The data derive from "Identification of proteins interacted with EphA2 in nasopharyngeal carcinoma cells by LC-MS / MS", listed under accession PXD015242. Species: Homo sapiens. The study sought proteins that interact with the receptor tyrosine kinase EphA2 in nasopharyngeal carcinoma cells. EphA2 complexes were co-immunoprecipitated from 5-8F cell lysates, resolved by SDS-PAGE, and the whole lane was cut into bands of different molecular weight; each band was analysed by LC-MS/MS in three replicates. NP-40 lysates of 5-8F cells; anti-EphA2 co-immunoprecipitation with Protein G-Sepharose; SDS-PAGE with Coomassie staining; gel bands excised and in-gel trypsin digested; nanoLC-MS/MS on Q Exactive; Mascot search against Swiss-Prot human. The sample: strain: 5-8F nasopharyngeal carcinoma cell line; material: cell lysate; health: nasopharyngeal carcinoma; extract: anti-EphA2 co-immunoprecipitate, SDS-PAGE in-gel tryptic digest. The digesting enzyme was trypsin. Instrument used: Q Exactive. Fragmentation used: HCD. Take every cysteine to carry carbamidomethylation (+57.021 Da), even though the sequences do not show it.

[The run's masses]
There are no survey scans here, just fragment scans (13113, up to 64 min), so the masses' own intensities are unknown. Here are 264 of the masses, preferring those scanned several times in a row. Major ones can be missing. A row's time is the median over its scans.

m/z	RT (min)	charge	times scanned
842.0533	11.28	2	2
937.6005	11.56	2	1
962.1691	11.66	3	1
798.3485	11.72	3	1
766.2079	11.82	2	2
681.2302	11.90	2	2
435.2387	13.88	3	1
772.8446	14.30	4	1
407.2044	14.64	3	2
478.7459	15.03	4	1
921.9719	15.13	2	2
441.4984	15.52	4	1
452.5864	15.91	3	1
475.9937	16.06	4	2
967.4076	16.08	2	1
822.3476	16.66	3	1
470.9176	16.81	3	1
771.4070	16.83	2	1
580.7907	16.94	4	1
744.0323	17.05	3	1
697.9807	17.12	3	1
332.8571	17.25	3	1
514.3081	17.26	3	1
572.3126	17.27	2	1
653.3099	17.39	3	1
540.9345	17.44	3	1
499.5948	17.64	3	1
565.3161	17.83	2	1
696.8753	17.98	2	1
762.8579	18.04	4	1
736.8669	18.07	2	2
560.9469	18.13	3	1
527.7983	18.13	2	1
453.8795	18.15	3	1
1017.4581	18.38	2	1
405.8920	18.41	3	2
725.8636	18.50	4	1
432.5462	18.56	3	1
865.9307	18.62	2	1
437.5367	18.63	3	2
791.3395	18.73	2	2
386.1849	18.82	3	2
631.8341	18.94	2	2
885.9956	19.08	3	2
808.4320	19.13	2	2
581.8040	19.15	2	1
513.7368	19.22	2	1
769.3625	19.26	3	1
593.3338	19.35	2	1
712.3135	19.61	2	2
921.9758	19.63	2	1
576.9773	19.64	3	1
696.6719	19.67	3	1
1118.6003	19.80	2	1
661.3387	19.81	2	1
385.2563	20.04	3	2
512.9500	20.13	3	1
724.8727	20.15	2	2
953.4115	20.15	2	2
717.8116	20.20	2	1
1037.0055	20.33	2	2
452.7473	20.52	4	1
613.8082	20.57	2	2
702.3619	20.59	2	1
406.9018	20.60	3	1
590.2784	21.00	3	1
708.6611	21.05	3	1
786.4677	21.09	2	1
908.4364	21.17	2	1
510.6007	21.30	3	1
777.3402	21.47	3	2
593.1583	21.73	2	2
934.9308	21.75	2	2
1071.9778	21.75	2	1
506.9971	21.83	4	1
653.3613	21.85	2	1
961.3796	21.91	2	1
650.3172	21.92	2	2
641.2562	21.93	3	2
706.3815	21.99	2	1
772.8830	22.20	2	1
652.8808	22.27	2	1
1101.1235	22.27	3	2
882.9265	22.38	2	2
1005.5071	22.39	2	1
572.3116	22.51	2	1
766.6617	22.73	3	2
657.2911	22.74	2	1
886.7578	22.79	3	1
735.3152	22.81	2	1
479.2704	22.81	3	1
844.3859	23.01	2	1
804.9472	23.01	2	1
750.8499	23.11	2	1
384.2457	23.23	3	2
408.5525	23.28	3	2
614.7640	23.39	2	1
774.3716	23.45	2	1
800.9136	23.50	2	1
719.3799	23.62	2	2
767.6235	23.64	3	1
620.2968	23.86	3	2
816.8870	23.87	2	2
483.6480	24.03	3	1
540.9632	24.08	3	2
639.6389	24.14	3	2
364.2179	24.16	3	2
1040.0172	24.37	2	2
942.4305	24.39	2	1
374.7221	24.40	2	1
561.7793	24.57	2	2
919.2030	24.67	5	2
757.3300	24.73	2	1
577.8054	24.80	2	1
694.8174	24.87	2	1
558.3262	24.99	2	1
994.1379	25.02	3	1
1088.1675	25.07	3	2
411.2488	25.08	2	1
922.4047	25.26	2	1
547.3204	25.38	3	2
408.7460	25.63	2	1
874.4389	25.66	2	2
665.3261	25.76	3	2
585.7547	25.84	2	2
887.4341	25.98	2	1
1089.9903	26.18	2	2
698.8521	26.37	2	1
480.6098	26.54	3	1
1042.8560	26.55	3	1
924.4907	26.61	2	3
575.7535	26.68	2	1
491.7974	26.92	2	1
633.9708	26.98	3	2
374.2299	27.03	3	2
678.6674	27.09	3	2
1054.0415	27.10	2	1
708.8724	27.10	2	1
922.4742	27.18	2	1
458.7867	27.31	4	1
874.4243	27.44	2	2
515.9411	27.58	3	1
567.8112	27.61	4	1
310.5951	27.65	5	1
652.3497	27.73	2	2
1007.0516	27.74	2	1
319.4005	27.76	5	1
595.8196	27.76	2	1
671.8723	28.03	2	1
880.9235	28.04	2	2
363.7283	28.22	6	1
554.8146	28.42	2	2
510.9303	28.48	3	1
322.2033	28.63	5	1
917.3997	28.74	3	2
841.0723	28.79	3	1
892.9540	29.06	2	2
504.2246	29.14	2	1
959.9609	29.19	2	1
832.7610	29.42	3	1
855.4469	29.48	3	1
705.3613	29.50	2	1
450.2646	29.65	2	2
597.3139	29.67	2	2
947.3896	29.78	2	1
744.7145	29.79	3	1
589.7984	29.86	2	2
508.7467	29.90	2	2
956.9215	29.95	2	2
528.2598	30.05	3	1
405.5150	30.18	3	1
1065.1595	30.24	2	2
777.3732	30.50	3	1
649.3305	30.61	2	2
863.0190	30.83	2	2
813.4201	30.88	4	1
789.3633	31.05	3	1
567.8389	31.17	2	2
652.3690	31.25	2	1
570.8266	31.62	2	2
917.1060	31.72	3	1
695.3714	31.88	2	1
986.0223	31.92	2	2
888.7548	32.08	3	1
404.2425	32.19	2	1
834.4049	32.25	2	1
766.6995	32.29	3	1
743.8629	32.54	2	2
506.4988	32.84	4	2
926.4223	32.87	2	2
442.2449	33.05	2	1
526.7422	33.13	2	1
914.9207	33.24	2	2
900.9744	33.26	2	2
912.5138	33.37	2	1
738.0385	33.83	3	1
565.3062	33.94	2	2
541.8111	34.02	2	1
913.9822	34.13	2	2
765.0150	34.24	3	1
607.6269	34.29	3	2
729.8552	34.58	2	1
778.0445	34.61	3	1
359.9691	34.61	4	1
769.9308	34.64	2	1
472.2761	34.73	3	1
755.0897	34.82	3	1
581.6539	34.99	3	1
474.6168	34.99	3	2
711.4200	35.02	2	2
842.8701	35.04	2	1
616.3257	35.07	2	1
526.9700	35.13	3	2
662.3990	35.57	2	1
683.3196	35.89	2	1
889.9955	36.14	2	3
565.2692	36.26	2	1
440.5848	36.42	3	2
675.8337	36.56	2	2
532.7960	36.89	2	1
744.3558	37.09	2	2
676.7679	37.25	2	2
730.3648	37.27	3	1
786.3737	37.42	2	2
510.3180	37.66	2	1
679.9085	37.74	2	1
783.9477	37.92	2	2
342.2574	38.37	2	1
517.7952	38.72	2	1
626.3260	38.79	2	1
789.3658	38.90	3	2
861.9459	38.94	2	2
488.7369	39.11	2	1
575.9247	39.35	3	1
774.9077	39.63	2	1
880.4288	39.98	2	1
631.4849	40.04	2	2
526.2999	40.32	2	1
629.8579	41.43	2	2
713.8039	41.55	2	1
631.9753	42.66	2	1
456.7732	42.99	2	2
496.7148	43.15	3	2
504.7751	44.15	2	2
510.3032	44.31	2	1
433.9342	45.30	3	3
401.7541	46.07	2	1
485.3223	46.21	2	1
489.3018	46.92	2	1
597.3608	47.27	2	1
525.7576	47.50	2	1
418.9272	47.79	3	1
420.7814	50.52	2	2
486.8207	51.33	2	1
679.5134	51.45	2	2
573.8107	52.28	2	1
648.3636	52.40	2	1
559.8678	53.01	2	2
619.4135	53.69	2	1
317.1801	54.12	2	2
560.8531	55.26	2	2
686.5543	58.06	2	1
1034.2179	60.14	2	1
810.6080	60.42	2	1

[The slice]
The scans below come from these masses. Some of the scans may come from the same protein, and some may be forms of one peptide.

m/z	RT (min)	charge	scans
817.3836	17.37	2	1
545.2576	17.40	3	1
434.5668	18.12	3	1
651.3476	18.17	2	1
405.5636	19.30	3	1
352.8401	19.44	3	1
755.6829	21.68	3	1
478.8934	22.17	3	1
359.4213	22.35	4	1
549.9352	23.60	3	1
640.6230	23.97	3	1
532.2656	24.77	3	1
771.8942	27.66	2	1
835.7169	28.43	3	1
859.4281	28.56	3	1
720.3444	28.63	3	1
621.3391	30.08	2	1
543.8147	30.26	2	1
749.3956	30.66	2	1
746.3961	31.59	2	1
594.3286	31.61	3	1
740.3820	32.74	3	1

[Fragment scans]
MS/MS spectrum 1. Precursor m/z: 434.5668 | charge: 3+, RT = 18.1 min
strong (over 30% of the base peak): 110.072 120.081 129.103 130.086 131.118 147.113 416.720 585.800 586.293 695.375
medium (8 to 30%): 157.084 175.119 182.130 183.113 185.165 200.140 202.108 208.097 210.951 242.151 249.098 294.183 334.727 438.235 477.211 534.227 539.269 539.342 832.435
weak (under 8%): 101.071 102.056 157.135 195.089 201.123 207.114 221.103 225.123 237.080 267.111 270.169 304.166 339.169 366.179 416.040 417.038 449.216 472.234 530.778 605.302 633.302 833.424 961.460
Plausible peptides:
* IQVEHGVTGSFK 99%
Protein: Phosphatidylinositol 4-phosphate 3-kinase C2 domain-containing subunit beta (PIK3C2B, O00750)
Fragment assignments: 129.103 (y1-H2O); 120.081 (Imm-F); 147.113 (y1); 110.072 (Imm-H); 130.086 (y1-NH3); 416.720 (y8++); 695.375 (y7); 586.293 (y11-NH3++); 585.800 (y11-H2O++); 183.113 (internal-VT-H2O); 832.435 (y8); 242.151 (b2); 438.235 (y4); 294.183 (y2); 249.098 (internal-EH-H2O); 102.056 (Imm-E); 472.234 (y9-H2O++); 201.123 (internal-VT); 225.123 (b2-NH3); 530.778 (y10++); 366.179 (internal-VEH); 267.111 (internal-EH); 195.089 (internal-HG); 101.071 (Imm-Q); 304.166 (b5++)

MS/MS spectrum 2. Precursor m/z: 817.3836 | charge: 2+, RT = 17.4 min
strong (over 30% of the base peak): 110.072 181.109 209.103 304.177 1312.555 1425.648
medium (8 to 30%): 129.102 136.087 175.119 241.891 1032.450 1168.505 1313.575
Plausible peptides:
* HALGSHEYIQYCR 90%
Protein: Phosphatidylinositol 4-phosphate 3-kinase C2 domain-containing subunit beta (PIK3C2B, O00750)
Fragment assignments: 209.103 (b2); 110.072 (Imm-H); 304.177 (b3-H2O); 181.109 (a2); 1312.555 (y10); 1425.648 (y11); 175.119 (y1); 1168.505 (y8)

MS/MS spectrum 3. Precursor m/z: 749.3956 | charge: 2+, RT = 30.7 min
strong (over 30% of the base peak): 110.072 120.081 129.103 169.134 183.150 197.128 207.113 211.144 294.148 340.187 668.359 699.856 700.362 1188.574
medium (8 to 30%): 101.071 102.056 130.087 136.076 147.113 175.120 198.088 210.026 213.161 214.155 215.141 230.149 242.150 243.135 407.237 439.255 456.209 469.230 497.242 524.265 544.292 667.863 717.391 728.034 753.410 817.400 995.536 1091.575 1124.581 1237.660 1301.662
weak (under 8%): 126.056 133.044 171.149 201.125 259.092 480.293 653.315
Plausible peptides:
* VPLEELCLHIM(+15.99)K 99%
Protein: ATP-dependent RNA helicase DHX29 (DHX29, Q7Z478)
Fragment assignments: 129.103 (y1-H2O); 197.128 (b2); 700.362 (y11++ isotope); 169.134 (a2); 699.856 (y11++); 110.072 (Imm-H); 294.148 (y2); 340.187 (internal-PLE); 1188.574 (y9); 147.113 (y1); 544.292 (y4); 230.149 (y2-CH4SO); 1301.662 (y10); 753.410 (y6-CH4SO); 130.087 (y1-NH3); 667.863 (y11-CH4SO++); 1124.581 (y9-CH4SO); 469.230 (internal-PLEE); 817.400 (y6); 995.536 (y8-CH4SO); 1237.660 (y10-CH4SO); 717.391 (prec-CH4SO++); 439.255 (b4); 524.265 (internal-LCLH); 407.237 (y3); 102.056 (Imm-E); 480.293 (y4-CH4SO); 133.044 (Imm-C(cam))

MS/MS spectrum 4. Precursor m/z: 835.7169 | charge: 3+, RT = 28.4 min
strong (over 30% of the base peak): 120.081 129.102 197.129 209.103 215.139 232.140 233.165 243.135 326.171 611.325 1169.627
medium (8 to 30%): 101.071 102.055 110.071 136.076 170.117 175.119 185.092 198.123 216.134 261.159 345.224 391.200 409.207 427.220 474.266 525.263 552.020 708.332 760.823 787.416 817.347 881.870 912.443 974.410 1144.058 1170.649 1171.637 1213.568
Plausible peptides:
* EITTLANNQCM(+15.99)ATESVDHELGR 99%
Protein: Histone-lysine N-methyltransferase EHMT1 (EHMT1, Q9H9B1)
Fragment assignments: 215.139 (a2); 232.140 (y2); 243.135 (b2); 611.325 (y5); 326.171 (b3-H2O); 345.224 (y3); 427.220 (b4-H2O); 912.443 (y8); 110.071 (Imm-H); 974.410 (y17++); 1213.568 (y11); 102.055 (a1); 881.870 (y15++); 708.332 (y6-H2O); 760.823 (y13++); 474.266 (y4); 101.071 (Imm-Q); 175.119 (y1)

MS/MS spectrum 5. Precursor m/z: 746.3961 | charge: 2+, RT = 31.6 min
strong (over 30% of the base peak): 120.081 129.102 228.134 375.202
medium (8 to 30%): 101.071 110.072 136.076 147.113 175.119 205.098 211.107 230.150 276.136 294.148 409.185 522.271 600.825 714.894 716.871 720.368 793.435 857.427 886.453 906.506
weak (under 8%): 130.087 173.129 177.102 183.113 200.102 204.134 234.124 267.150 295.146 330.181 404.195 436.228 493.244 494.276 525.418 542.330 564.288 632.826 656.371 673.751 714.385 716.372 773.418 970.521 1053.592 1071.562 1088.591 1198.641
Plausible peptides:
* LNFFIHNLAQM(+15.99)K 99%
Protein: Phosphatidylinositol 4-phosphate 3-kinase C2 domain-containing subunit beta (PIK3C2B, O00750)
Fragment assignments: 228.134 (b2); 375.202 (b3); 129.102 (y1-H2O); 120.081 (Imm-F); 793.435 (y7-CH4SO); 110.072 (Imm-H); 294.148 (y2); 857.427 (y7); 147.113 (y1); 230.150 (y2-CH4SO); 211.107 (b2-NH3); 409.185 (internal-NFF); 720.368 (y6); 276.136 (y2-H2O); 101.071 (Imm-Q); 886.453 (b7); 522.271 (b4); 494.276 (a4); 130.087 (y1-NH3); 267.150 (internal-FF-CO); 970.521 (y8); 656.371 (y6-CH4SO); 200.102 (internal-AQ); 632.826 (y10++); 542.330 (y5-CH4SO); 1198.641 (b10); 493.244 (y4); 436.228 (internal-HNLA); 404.195 (y3-H2O); 295.146 (internal-FF)

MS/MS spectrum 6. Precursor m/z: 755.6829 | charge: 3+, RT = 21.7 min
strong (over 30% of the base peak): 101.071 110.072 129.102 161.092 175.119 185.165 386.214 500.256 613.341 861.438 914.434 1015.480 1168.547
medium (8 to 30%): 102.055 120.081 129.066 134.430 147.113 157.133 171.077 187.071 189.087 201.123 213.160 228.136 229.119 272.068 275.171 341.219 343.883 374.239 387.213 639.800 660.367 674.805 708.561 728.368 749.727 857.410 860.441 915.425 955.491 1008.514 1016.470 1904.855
Plausible peptides:
* TSLSM(+15.99)KDVDQETGEDLNPNR 90%
Protein: ATP-dependent RNA helicase DHX8 (DHX8, Q14562)
Fragment assignments: 386.214 (y3); 101.071 (Imm-Q); 914.434 (y8); 1015.480 (y9); 175.119 (y1); 613.341 (y5); 500.256 (y4); 161.092 (a2); 728.368 (y6); 189.087 (b2); 857.410 (y7); 171.077 (b2-H2O); 102.055 (Imm-E)

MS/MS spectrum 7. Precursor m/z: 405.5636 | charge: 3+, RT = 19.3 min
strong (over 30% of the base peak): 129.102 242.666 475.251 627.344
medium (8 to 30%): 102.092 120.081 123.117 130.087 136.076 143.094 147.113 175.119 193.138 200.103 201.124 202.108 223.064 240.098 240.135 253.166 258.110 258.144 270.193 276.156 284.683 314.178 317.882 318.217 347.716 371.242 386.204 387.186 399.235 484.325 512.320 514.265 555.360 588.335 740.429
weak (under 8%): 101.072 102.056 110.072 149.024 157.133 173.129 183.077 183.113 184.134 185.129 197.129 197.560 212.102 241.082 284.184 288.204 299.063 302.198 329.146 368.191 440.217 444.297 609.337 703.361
Plausible peptides:
* LRELDLAQEK 99%
Protein: Phosphatidylinositol 4-phosphate 3-kinase C2 domain-containing subunit beta (PIK3C2B, O00750)
Fragment assignments: 627.344 (b5); 475.251 (y4); 129.102 (y1-H2O); 258.144 (y2-H2O); 387.186 (y3-NH3); 253.166 (b2-NH3); 399.235 (b3); 200.103 (internal-AQ); 276.156 (y2); 386.204 (y3-H2O); 147.113 (y1); 371.242 (a3); 588.335 (y5); 130.087 (y1-NH3); 270.193 (b2); 512.320 (b4); 740.429 (b6); 258.110 (internal-QE); 314.178 (b5++); 484.325 (a4); 514.265 (internal-RELD); 240.098 (internal-QE-H2O); 102.056 (Imm-E); 329.146 (internal-AQE); 101.072 (Imm-Q); 157.133 (internal-LA-CO); 703.361 (y6); 609.337 (b5-H2O); 185.129 (internal-LA)

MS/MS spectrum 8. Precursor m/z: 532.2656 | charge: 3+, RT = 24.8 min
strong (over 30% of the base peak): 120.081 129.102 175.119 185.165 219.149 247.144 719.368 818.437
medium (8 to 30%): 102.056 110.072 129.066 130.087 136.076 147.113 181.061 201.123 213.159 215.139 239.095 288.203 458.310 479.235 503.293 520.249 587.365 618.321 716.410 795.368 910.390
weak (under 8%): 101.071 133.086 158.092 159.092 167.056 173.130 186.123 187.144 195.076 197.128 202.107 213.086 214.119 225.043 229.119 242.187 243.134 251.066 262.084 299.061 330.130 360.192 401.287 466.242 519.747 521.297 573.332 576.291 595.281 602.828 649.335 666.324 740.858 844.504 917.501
Plausible peptides:
* NM(+15.99)EVNM(+15.99)KEWILR 90%
* IVDDLKDEAEQYR at M+1 5%
More than one peptide fits the precursor and some of the fragments.
Protein: ATP-dependent RNA helicase DHX29 (DHX29, Q7Z478)
Fragment assignments (best match): 175.119 (y1); 102.056 (Imm-E); 587.365 (y4); 288.203 (y2); 716.410 (y5); 158.092 (y1-NH3); 159.092 (Imm-W); 401.287 (y3); 262.084 (b2); 602.828 (y9++); 844.504 (y6)

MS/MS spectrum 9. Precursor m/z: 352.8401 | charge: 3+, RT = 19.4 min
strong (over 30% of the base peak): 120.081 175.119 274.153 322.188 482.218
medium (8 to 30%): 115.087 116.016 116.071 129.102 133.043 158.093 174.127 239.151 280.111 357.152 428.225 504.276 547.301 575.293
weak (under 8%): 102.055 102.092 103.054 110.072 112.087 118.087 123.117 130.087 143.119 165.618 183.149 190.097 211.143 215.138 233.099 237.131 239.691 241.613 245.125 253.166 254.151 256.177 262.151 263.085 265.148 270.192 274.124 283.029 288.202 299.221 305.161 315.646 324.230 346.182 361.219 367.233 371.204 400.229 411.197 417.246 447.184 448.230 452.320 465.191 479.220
Plausible peptides:
* VRDGFCFR 99%
Protein: ATP-dependent RNA helicase DHX29 (DHX29, Q7Z478)
Fragment assignments: 120.081 (b2-NH3++); 175.119 (y1); 482.218 (y3); 322.188 (y2); 428.225 (b4); 133.043 (Imm-C(cam)); 547.301 (a5); 158.093 (y1-NH3); 239.151 (b2-NH3); 575.293 (b5); 400.229 (a4); 465.191 (y3-NH3); 371.204 (b3); 112.087 (Imm-R-NH3); 479.220 (y7++); 305.161 (y2-NH3); 233.099 (y3-NH3++); 256.177 (b2); 411.197 (b4-NH3); 241.613 (y3++)

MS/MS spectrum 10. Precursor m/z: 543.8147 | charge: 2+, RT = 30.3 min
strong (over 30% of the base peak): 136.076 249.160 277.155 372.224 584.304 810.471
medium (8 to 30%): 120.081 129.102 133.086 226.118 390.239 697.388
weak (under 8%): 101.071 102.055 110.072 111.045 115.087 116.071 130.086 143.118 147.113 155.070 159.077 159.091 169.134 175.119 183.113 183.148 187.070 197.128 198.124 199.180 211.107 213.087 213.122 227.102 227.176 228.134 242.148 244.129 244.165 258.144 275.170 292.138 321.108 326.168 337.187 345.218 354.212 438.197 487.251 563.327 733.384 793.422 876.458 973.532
Plausible peptides:
* IYLLPDPQK 99%
Protein: Phosphatidylinositol 4-phosphate 3-kinase C2 domain-containing subunit beta (PIK3C2B, O00750)
Fragment assignments: 249.160 (a2); 372.224 (y3); 136.076 (Imm-Y); 277.155 (b2); 584.304 (y5); 810.471 (y7); 226.118 (internal-PQ); 129.102 (y1-H2O); 697.388 (y6); 390.239 (b3); 147.113 (y1); 973.532 (y8); 213.087 (internal-PD); 199.180 (internal-LL-CO); 438.197 (internal-PDPQ); 130.086 (y1-NH3); 258.144 (y2-NH3); 354.212 (y3-H2O); 487.251 (y4); 244.129 (y4++); 227.176 (internal-LL); 275.170 (y2); 198.124 (internal-PQ-CO); 326.168 (internal-LPD); 101.071 (Imm-Q)

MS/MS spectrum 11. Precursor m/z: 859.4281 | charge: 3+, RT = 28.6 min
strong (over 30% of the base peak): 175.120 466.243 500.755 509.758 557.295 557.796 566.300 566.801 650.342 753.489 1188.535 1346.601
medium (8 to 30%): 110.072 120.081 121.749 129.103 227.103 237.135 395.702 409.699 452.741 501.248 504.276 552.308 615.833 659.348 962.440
Plausible peptides:
* NPDRPTHLSLVSAPEVEDDSLER 90%
Protein: ATP-dependent RNA helicase DHX8 (DHX8, Q14562)
Fragment assignments: 1188.535 (y10); 509.758 (b9++); 650.342 (b12-H2O++); 500.755 (b9-H2O++); 557.796 (b10-H2O++ isotope); 557.295 (b10-H2O++); 466.243 (b8++); 566.801 (b10++ isotope); 566.300 (b10++); 175.120 (y1); 1346.601 (y12); 615.833 (b11++); 962.440 (y8); 227.103 (internal-PE); 504.276 (y4); 110.072 (Imm-H); 409.699 (b7++); 659.348 (b12++); 501.248 (b9-NH3++)

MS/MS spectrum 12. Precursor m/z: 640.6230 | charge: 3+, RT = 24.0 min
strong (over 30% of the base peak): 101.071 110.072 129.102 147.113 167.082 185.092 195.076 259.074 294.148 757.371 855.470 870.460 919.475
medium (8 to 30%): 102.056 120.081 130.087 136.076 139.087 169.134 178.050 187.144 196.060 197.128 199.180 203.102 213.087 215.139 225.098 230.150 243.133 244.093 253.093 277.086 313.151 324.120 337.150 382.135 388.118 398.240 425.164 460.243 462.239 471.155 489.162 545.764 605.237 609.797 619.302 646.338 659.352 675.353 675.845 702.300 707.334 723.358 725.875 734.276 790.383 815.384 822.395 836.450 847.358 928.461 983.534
Plausible peptides:
* EM(+15.99)ETLEDHPVFNPAM(+15.99)K 90%
Protein: ATP-dependent RNA helicase DHX29 (DHX29, Q7Z478)
Fragment assignments: 259.074 (b2-H2O); 129.102 (y1-H2O); 110.072 (Imm-H); 147.113 (y1); 855.470 (y8-CH4SO); 294.148 (y2); 919.475 (y8); 213.087 (b2-CH4SO); 462.239 (y4); 102.056 (a1); 130.087 (y1-NH3); 723.358 (y6); 230.150 (y2-CH4SO); 398.240 (y4-CH4SO); 460.243 (y8++); 120.081 (Imm-F); 822.395 (y14++); 489.162 (b4-H2O); 388.118 (b3-H2O); 277.086 (b2); 659.352 (y6-CH4SO); 707.334 (y12++); 382.135 (internal-EDH)

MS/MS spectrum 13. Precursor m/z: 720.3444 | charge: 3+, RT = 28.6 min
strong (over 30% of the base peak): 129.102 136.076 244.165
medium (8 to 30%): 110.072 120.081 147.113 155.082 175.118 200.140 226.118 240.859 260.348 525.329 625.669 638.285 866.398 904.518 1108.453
Plausible peptides:
* KTCNPTYNEM(+15.99)LVYDGIPK 60%
Protein: Phosphatidylinositol 4-phosphate 3-kinase C2 domain-containing subunit beta (PIK3C2B, O00750), if the peptide is right
Fragment assignments: 129.102 (y1-H2O); 244.165 (y2); 136.076 (Imm-Y); 147.113 (y1); 904.518 (y8); 1108.453 (b9)

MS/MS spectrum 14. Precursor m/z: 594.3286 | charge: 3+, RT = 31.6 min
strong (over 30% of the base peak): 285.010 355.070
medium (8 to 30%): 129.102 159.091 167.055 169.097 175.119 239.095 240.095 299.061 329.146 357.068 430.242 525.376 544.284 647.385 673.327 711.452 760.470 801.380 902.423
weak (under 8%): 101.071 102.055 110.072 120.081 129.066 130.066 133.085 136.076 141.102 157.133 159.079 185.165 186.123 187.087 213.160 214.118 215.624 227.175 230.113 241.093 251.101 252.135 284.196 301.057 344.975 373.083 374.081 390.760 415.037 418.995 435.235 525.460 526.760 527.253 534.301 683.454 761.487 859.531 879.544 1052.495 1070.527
Plausible peptides:
* KLLGLWPATQENPSAR 99%
Protein: Phosphatidylinositol 4-phosphate 3-kinase C2 domain-containing subunit beta (PIK3C2B, O00750)
Fragment assignments: 159.091 (Imm-W); 430.242 (y4); 673.327 (y6); 711.452 (b6); 544.284 (y5); 902.423 (y8); 175.119 (y1); 801.380 (y7); 525.376 (b5); 101.071 (Imm-Q); 526.760 (y10-H2O++); 879.544 (b8); 1070.527 (y10); 527.253 (y5-NH3); 284.196 (internal-LLG); 215.624 (y4++); 102.055 (Imm-E)

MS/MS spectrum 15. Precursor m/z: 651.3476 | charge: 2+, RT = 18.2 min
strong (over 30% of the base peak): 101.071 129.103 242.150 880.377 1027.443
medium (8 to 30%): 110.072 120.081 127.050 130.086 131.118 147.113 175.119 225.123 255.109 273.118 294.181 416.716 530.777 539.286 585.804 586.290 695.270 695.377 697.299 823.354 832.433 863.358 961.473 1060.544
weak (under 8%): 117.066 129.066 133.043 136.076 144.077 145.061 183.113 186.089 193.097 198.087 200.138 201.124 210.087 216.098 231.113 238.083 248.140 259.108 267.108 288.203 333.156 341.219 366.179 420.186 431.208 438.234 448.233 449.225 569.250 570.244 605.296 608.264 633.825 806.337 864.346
Same neutral mass as scan 1, at another charge and at about the same time. Recurring here: that scan's b2, y1, y2, y4, y7, y8, y8++ and y10++.
Plausible peptides:
* IQVEHGVTGSFK 99%
Protein: Phosphatidylinositol 4-phosphate 3-kinase C2 domain-containing subunit beta (PIK3C2B, O00750)
Fragment assignments: 101.071 (Imm-Q); 242.150 (b2); 129.103 (y1-H2O); 120.081 (Imm-F); 147.113 (y1); 1060.544 (y10); 586.290 (y11-NH3++); 832.433 (y8); 695.377 (y7); 961.473 (y9); 130.086 (y1-NH3); 539.286 (y5); 110.072 (Imm-H); 225.123 (b2-NH3); 416.716 (y8++); 585.804 (y11-H2O++); 530.777 (y10++); 294.181 (y2); 341.219 (b3); 438.234 (y4); 366.179 (internal-VEH)

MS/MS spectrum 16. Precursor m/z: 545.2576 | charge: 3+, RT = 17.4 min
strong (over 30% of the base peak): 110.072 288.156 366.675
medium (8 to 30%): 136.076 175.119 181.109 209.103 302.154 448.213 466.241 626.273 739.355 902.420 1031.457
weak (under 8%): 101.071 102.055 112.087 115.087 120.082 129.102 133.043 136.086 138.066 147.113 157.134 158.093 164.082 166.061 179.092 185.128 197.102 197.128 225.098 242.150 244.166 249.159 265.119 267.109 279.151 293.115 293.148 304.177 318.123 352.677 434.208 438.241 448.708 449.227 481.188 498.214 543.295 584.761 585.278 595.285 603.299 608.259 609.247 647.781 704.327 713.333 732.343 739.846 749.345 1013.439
Plausible peptides:
* HALGSHEYIQYCR 99%
Protein: Phosphatidylinositol 4-phosphate 3-kinase C2 domain-containing subunit beta (PIK3C2B, O00750)
Fragment assignments: 110.072 (Imm-H); 366.675 (b7++); 302.154 (b6++); 209.103 (b2); 902.420 (y6); 626.273 (y4); 739.355 (y5); 181.109 (a2); 136.076 (Imm-Y); 175.119 (y1); 466.241 (b5); 1031.457 (y7); 498.214 (y3); 102.055 (Imm-E); 609.247 (y4-NH3); 584.761 (y8++); 304.177 (b3-H2O); 603.299 (b6); 318.123 (y2-NH3); 481.188 (y3-NH3); 293.148 (b6-H2O++); 732.343 (b7); 267.109 (internal-HE); 133.043 (Imm-C(cam)); 158.093 (y1-NH3); 713.333 (y11++); 293.115 (internal-EY); 242.150 (internal-IQ); 704.327 (y11-H2O++); 225.098 (internal-SH); 157.134 (internal-AL-CO); 197.102 (internal-SH-CO); 608.259 (y4-H2O); 647.781 (y10-H2O++); 101.071 (Imm-Q); 739.846 (y12-H2O++); 185.128 (internal-AL); 265.119 (internal-EY-CO); 112.087 (Imm-R-NH3)

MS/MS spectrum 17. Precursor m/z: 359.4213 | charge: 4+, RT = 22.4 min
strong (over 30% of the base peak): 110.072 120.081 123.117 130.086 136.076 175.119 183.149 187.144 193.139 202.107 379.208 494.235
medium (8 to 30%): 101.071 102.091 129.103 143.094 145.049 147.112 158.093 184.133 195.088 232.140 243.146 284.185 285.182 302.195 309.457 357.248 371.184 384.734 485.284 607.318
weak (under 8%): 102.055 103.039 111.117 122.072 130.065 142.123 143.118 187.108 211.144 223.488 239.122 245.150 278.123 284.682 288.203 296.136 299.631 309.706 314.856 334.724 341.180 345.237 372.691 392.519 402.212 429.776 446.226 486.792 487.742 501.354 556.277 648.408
Plausible peptides:
* TTGHM(+15.99)FHIDFGR 99%
Protein: Phosphatidylinositol 4-phosphate 3-kinase C2 domain-containing subunit beta (PIK3C2B, O00750)
Fragment assignments: 110.072 (Imm-H); 494.235 (y4); 379.208 (y3); 175.119 (y1); 120.081 (Imm-F); 607.318 (y5); 232.140 (y2); 158.093 (y1-NH3); 446.226 (y7++); 372.691 (y6++); 296.136 (internal-TGH); 278.123 (internal-TGH-H2O); 392.519 (y9+++)

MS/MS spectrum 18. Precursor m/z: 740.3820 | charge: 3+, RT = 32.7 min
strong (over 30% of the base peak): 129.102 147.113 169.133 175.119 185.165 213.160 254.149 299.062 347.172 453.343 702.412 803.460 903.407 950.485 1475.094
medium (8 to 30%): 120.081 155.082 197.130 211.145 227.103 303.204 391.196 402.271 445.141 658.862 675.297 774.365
Plausible peptides:
* VIM(+15.99)GEEVEPVGLM(+15.99)TGSGVVGVK 90%
Protein: Multifunctional protein CAD (CAD, P27708)
Fragment assignments: 903.407 (b8); 169.133 (internal-PV-CO); 147.113 (y1); 803.460 (y9); 702.412 (y8); 129.102 (y1-H2O); 185.165 (a2); 213.160 (b2); 950.485 (y10); 254.149 (internal-PVG); 658.862 (y14++); 774.365 (b7); 675.297 (b6); 227.103 (internal-EP); 303.204 (y3); 402.271 (y4); 197.130 (internal-PV)

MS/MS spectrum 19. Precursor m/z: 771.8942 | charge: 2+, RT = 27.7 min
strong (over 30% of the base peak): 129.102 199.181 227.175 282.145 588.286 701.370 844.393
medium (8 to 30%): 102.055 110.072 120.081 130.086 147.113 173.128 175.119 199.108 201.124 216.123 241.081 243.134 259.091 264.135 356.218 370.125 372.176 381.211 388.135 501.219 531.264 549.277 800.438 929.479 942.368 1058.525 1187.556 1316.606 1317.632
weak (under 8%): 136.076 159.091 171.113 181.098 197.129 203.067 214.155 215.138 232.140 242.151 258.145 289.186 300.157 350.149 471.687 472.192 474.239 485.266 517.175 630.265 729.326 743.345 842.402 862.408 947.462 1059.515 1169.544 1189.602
Plausible peptides:
* ILEEEEVLGGGGQGR 99%
Protein: Phosphatidylinositol 4-phosphate 3-kinase C2 domain-containing subunit beta (PIK3C2B, O00750)
Fragment assignments: 588.286 (y7); 701.370 (y8); 199.181 (a2); 227.175 (b2); 1316.606 (y13); 929.479 (y10); 259.091 (internal-EE); 1058.525 (y11); 800.438 (y9); 531.264 (y6); 241.081 (internal-EE-H2O); 1187.556 (y12); 175.119 (y1); 243.134 (internal-LE); 372.176 (internal-LEE); 388.135 (internal-EEE); 102.055 (Imm-E); 356.218 (b3); 370.125 (internal-EEE-H2O); 501.219 (internal-LEEE); 743.345 (b6); 474.239 (y5); 1169.544 (y12-H2O); 171.113 (internal-LG); 517.175 (internal-EEEE); 232.140 (y2); 215.138 (internal-LE-CO)

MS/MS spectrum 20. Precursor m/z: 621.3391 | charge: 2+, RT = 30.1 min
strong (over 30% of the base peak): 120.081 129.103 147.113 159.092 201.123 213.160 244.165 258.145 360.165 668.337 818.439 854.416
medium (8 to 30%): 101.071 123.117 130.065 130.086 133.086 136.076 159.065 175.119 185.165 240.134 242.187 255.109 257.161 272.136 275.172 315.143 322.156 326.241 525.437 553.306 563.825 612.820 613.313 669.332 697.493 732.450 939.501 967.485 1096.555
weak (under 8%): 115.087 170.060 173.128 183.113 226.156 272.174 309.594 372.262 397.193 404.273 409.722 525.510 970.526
Plausible peptides:
* DRPLADWLQK 99%
Protein: Phosphatidylinositol 4-phosphate 3-kinase C2 domain-containing subunit beta (PIK3C2B, O00750)
Fragment assignments: 159.092 (Imm-W); 129.103 (y1-H2O); 668.337 (b6); 147.113 (y1); 854.416 (b7); 258.145 (y2-NH3); 130.086 (y1-NH3); 255.109 (b2-NH3); 257.161 (y2-H2O); 101.071 (Imm-Q); 272.136 (b2); 563.825 (y9++); 553.306 (b5); 275.172 (y2); 612.820 (prec-NH3++); 970.526 (y8)

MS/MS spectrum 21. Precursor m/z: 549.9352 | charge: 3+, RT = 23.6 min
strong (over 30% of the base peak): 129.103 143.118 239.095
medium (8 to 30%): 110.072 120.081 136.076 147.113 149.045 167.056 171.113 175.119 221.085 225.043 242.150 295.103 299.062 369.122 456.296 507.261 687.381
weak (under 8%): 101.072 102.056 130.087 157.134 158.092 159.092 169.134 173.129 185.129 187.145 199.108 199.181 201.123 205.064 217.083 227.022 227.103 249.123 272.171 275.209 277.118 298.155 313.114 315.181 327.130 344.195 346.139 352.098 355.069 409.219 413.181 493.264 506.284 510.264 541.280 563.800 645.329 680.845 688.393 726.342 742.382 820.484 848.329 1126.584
Plausible peptides:
* GIGM(+15.99)M(+15.99)PNDIPEWKK 90%
Protein: ATP-dependent RNA helicase DHX8 (DHX8, Q14562)
Fragment assignments: 143.118 (a2); 129.103 (y1-H2O); 687.381 (y5); 171.113 (b2); 147.113 (y1); 102.056 (Imm-E); 1126.584 (y9); 344.195 (y5++); 563.800 (y9++); 130.087 (y1-NH3); 159.092 (Imm-W); 275.209 (y2); 848.329 (b8)

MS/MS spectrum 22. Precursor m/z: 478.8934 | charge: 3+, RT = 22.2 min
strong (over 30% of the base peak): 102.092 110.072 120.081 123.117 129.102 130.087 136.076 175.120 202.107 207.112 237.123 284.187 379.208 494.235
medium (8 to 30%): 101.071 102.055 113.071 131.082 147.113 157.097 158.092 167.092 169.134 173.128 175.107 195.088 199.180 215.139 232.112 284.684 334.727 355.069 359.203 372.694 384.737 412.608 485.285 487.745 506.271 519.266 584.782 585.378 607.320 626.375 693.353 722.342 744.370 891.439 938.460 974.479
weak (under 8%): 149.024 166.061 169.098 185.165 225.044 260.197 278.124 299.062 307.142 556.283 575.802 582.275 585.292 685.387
Same neutral mass as scan 17, in a different charge state and at about the same time. Shared peaks include that scan's y1, y3, y4, y5 and y6++.
Plausible peptides:
* TTGHM(+15.99)FHIDFGR 99%
Protein: Phosphatidylinositol 4-phosphate 3-kinase C2 domain-containing subunit beta (PIK3C2B, O00750)
Fragment assignments: 120.081 (Imm-F); 110.072 (Imm-H); 379.208 (y3); 494.235 (y4); 175.120 (y1); 974.479 (y8-CH4SO); 607.320 (y5); 175.107 (a2); 744.370 (y6); 372.694 (y6++); 891.439 (y7); 158.092 (y1-NH3)

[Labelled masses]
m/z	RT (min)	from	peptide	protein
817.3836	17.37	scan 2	HALGSHEYIQYCR	PIK3C2B
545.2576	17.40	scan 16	HALGSHEYIQYCR	PIK3C2B
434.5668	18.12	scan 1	IQVEHGVTGSFK	PIK3C2B
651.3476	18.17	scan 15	IQVEHGVTGSFK	PIK3C2B
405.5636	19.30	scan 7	LRELDLAQEK	PIK3C2B
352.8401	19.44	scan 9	VRDGFCFR	DHX29
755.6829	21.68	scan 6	TSLSM(+15.99)KDVDQETGEDLNPNR	DHX8
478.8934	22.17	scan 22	TTGHM(+15.99)FHIDFGR	PIK3C2B
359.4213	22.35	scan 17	TTGHM(+15.99)FHIDFGR	PIK3C2B
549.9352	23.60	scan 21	GIGM(+15.99)M(+15.99)PNDIPEWKK	DHX8
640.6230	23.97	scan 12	EM(+15.99)ETLEDHPVFNPAM(+15.99)K	DHX29
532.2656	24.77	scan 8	NM(+15.99)EVNM(+15.99)KEWILR	DHX29
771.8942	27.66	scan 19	ILEEEEVLGGGGQGR	PIK3C2B
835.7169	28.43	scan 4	EITTLANNQCM(+15.99)ATESVDHELGR	EHMT1
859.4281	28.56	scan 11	NPDRPTHLSLVSAPEVEDDSLER	DHX8
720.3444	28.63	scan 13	KTCNPTYNEM(+15.99)LVYDGIPK (uncertain)	PIK3C2B, if the peptide is right
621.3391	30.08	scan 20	DRPLADWLQK	PIK3C2B
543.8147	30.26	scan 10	IYLLPDPQK	PIK3C2B
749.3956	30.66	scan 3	VPLEELCLHIM(+15.99)K	DHX29
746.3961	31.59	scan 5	LNFFIHNLAQM(+15.99)K	PIK3C2B
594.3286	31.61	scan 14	KLLGLWPATQENPSAR	PIK3C2B
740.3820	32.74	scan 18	VIM(+15.99)GEEVEPVGLM(+15.99)TGSGVVGVK	CAD

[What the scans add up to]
- Scans 1, 2, 5, 7, 10, 14, 15, 16, 17, 19, 20 and 22: 9 peptides of Phosphatidylinositol 4-phosphate 3-kinase C2 domain-containing subunit beta (PIK3C2B, O00750). These scans cover residues 207-221, 439-451, 752-767, 1141-1162, 1205-1216, 1331-1342, 1544-1552 and 1611-1620 of its 1634 residues. Scan 13 may belong here too.
- Scans 3, 8, 9 and 12: 4 peptides of ATP-dependent RNA helicase DHX29 (DHX29, Q7Z478). These scans cover residues 224-235, 303-318, 985-992 and 1013-1024 of its 1369 residues.
- Scans 6, 11 and 21: 3 peptides of ATP-dependent RNA helicase DHX8 (DHX8, Q14562). These scans cover residues 331-350, 366-388 and 527-540 of its 1220 residues.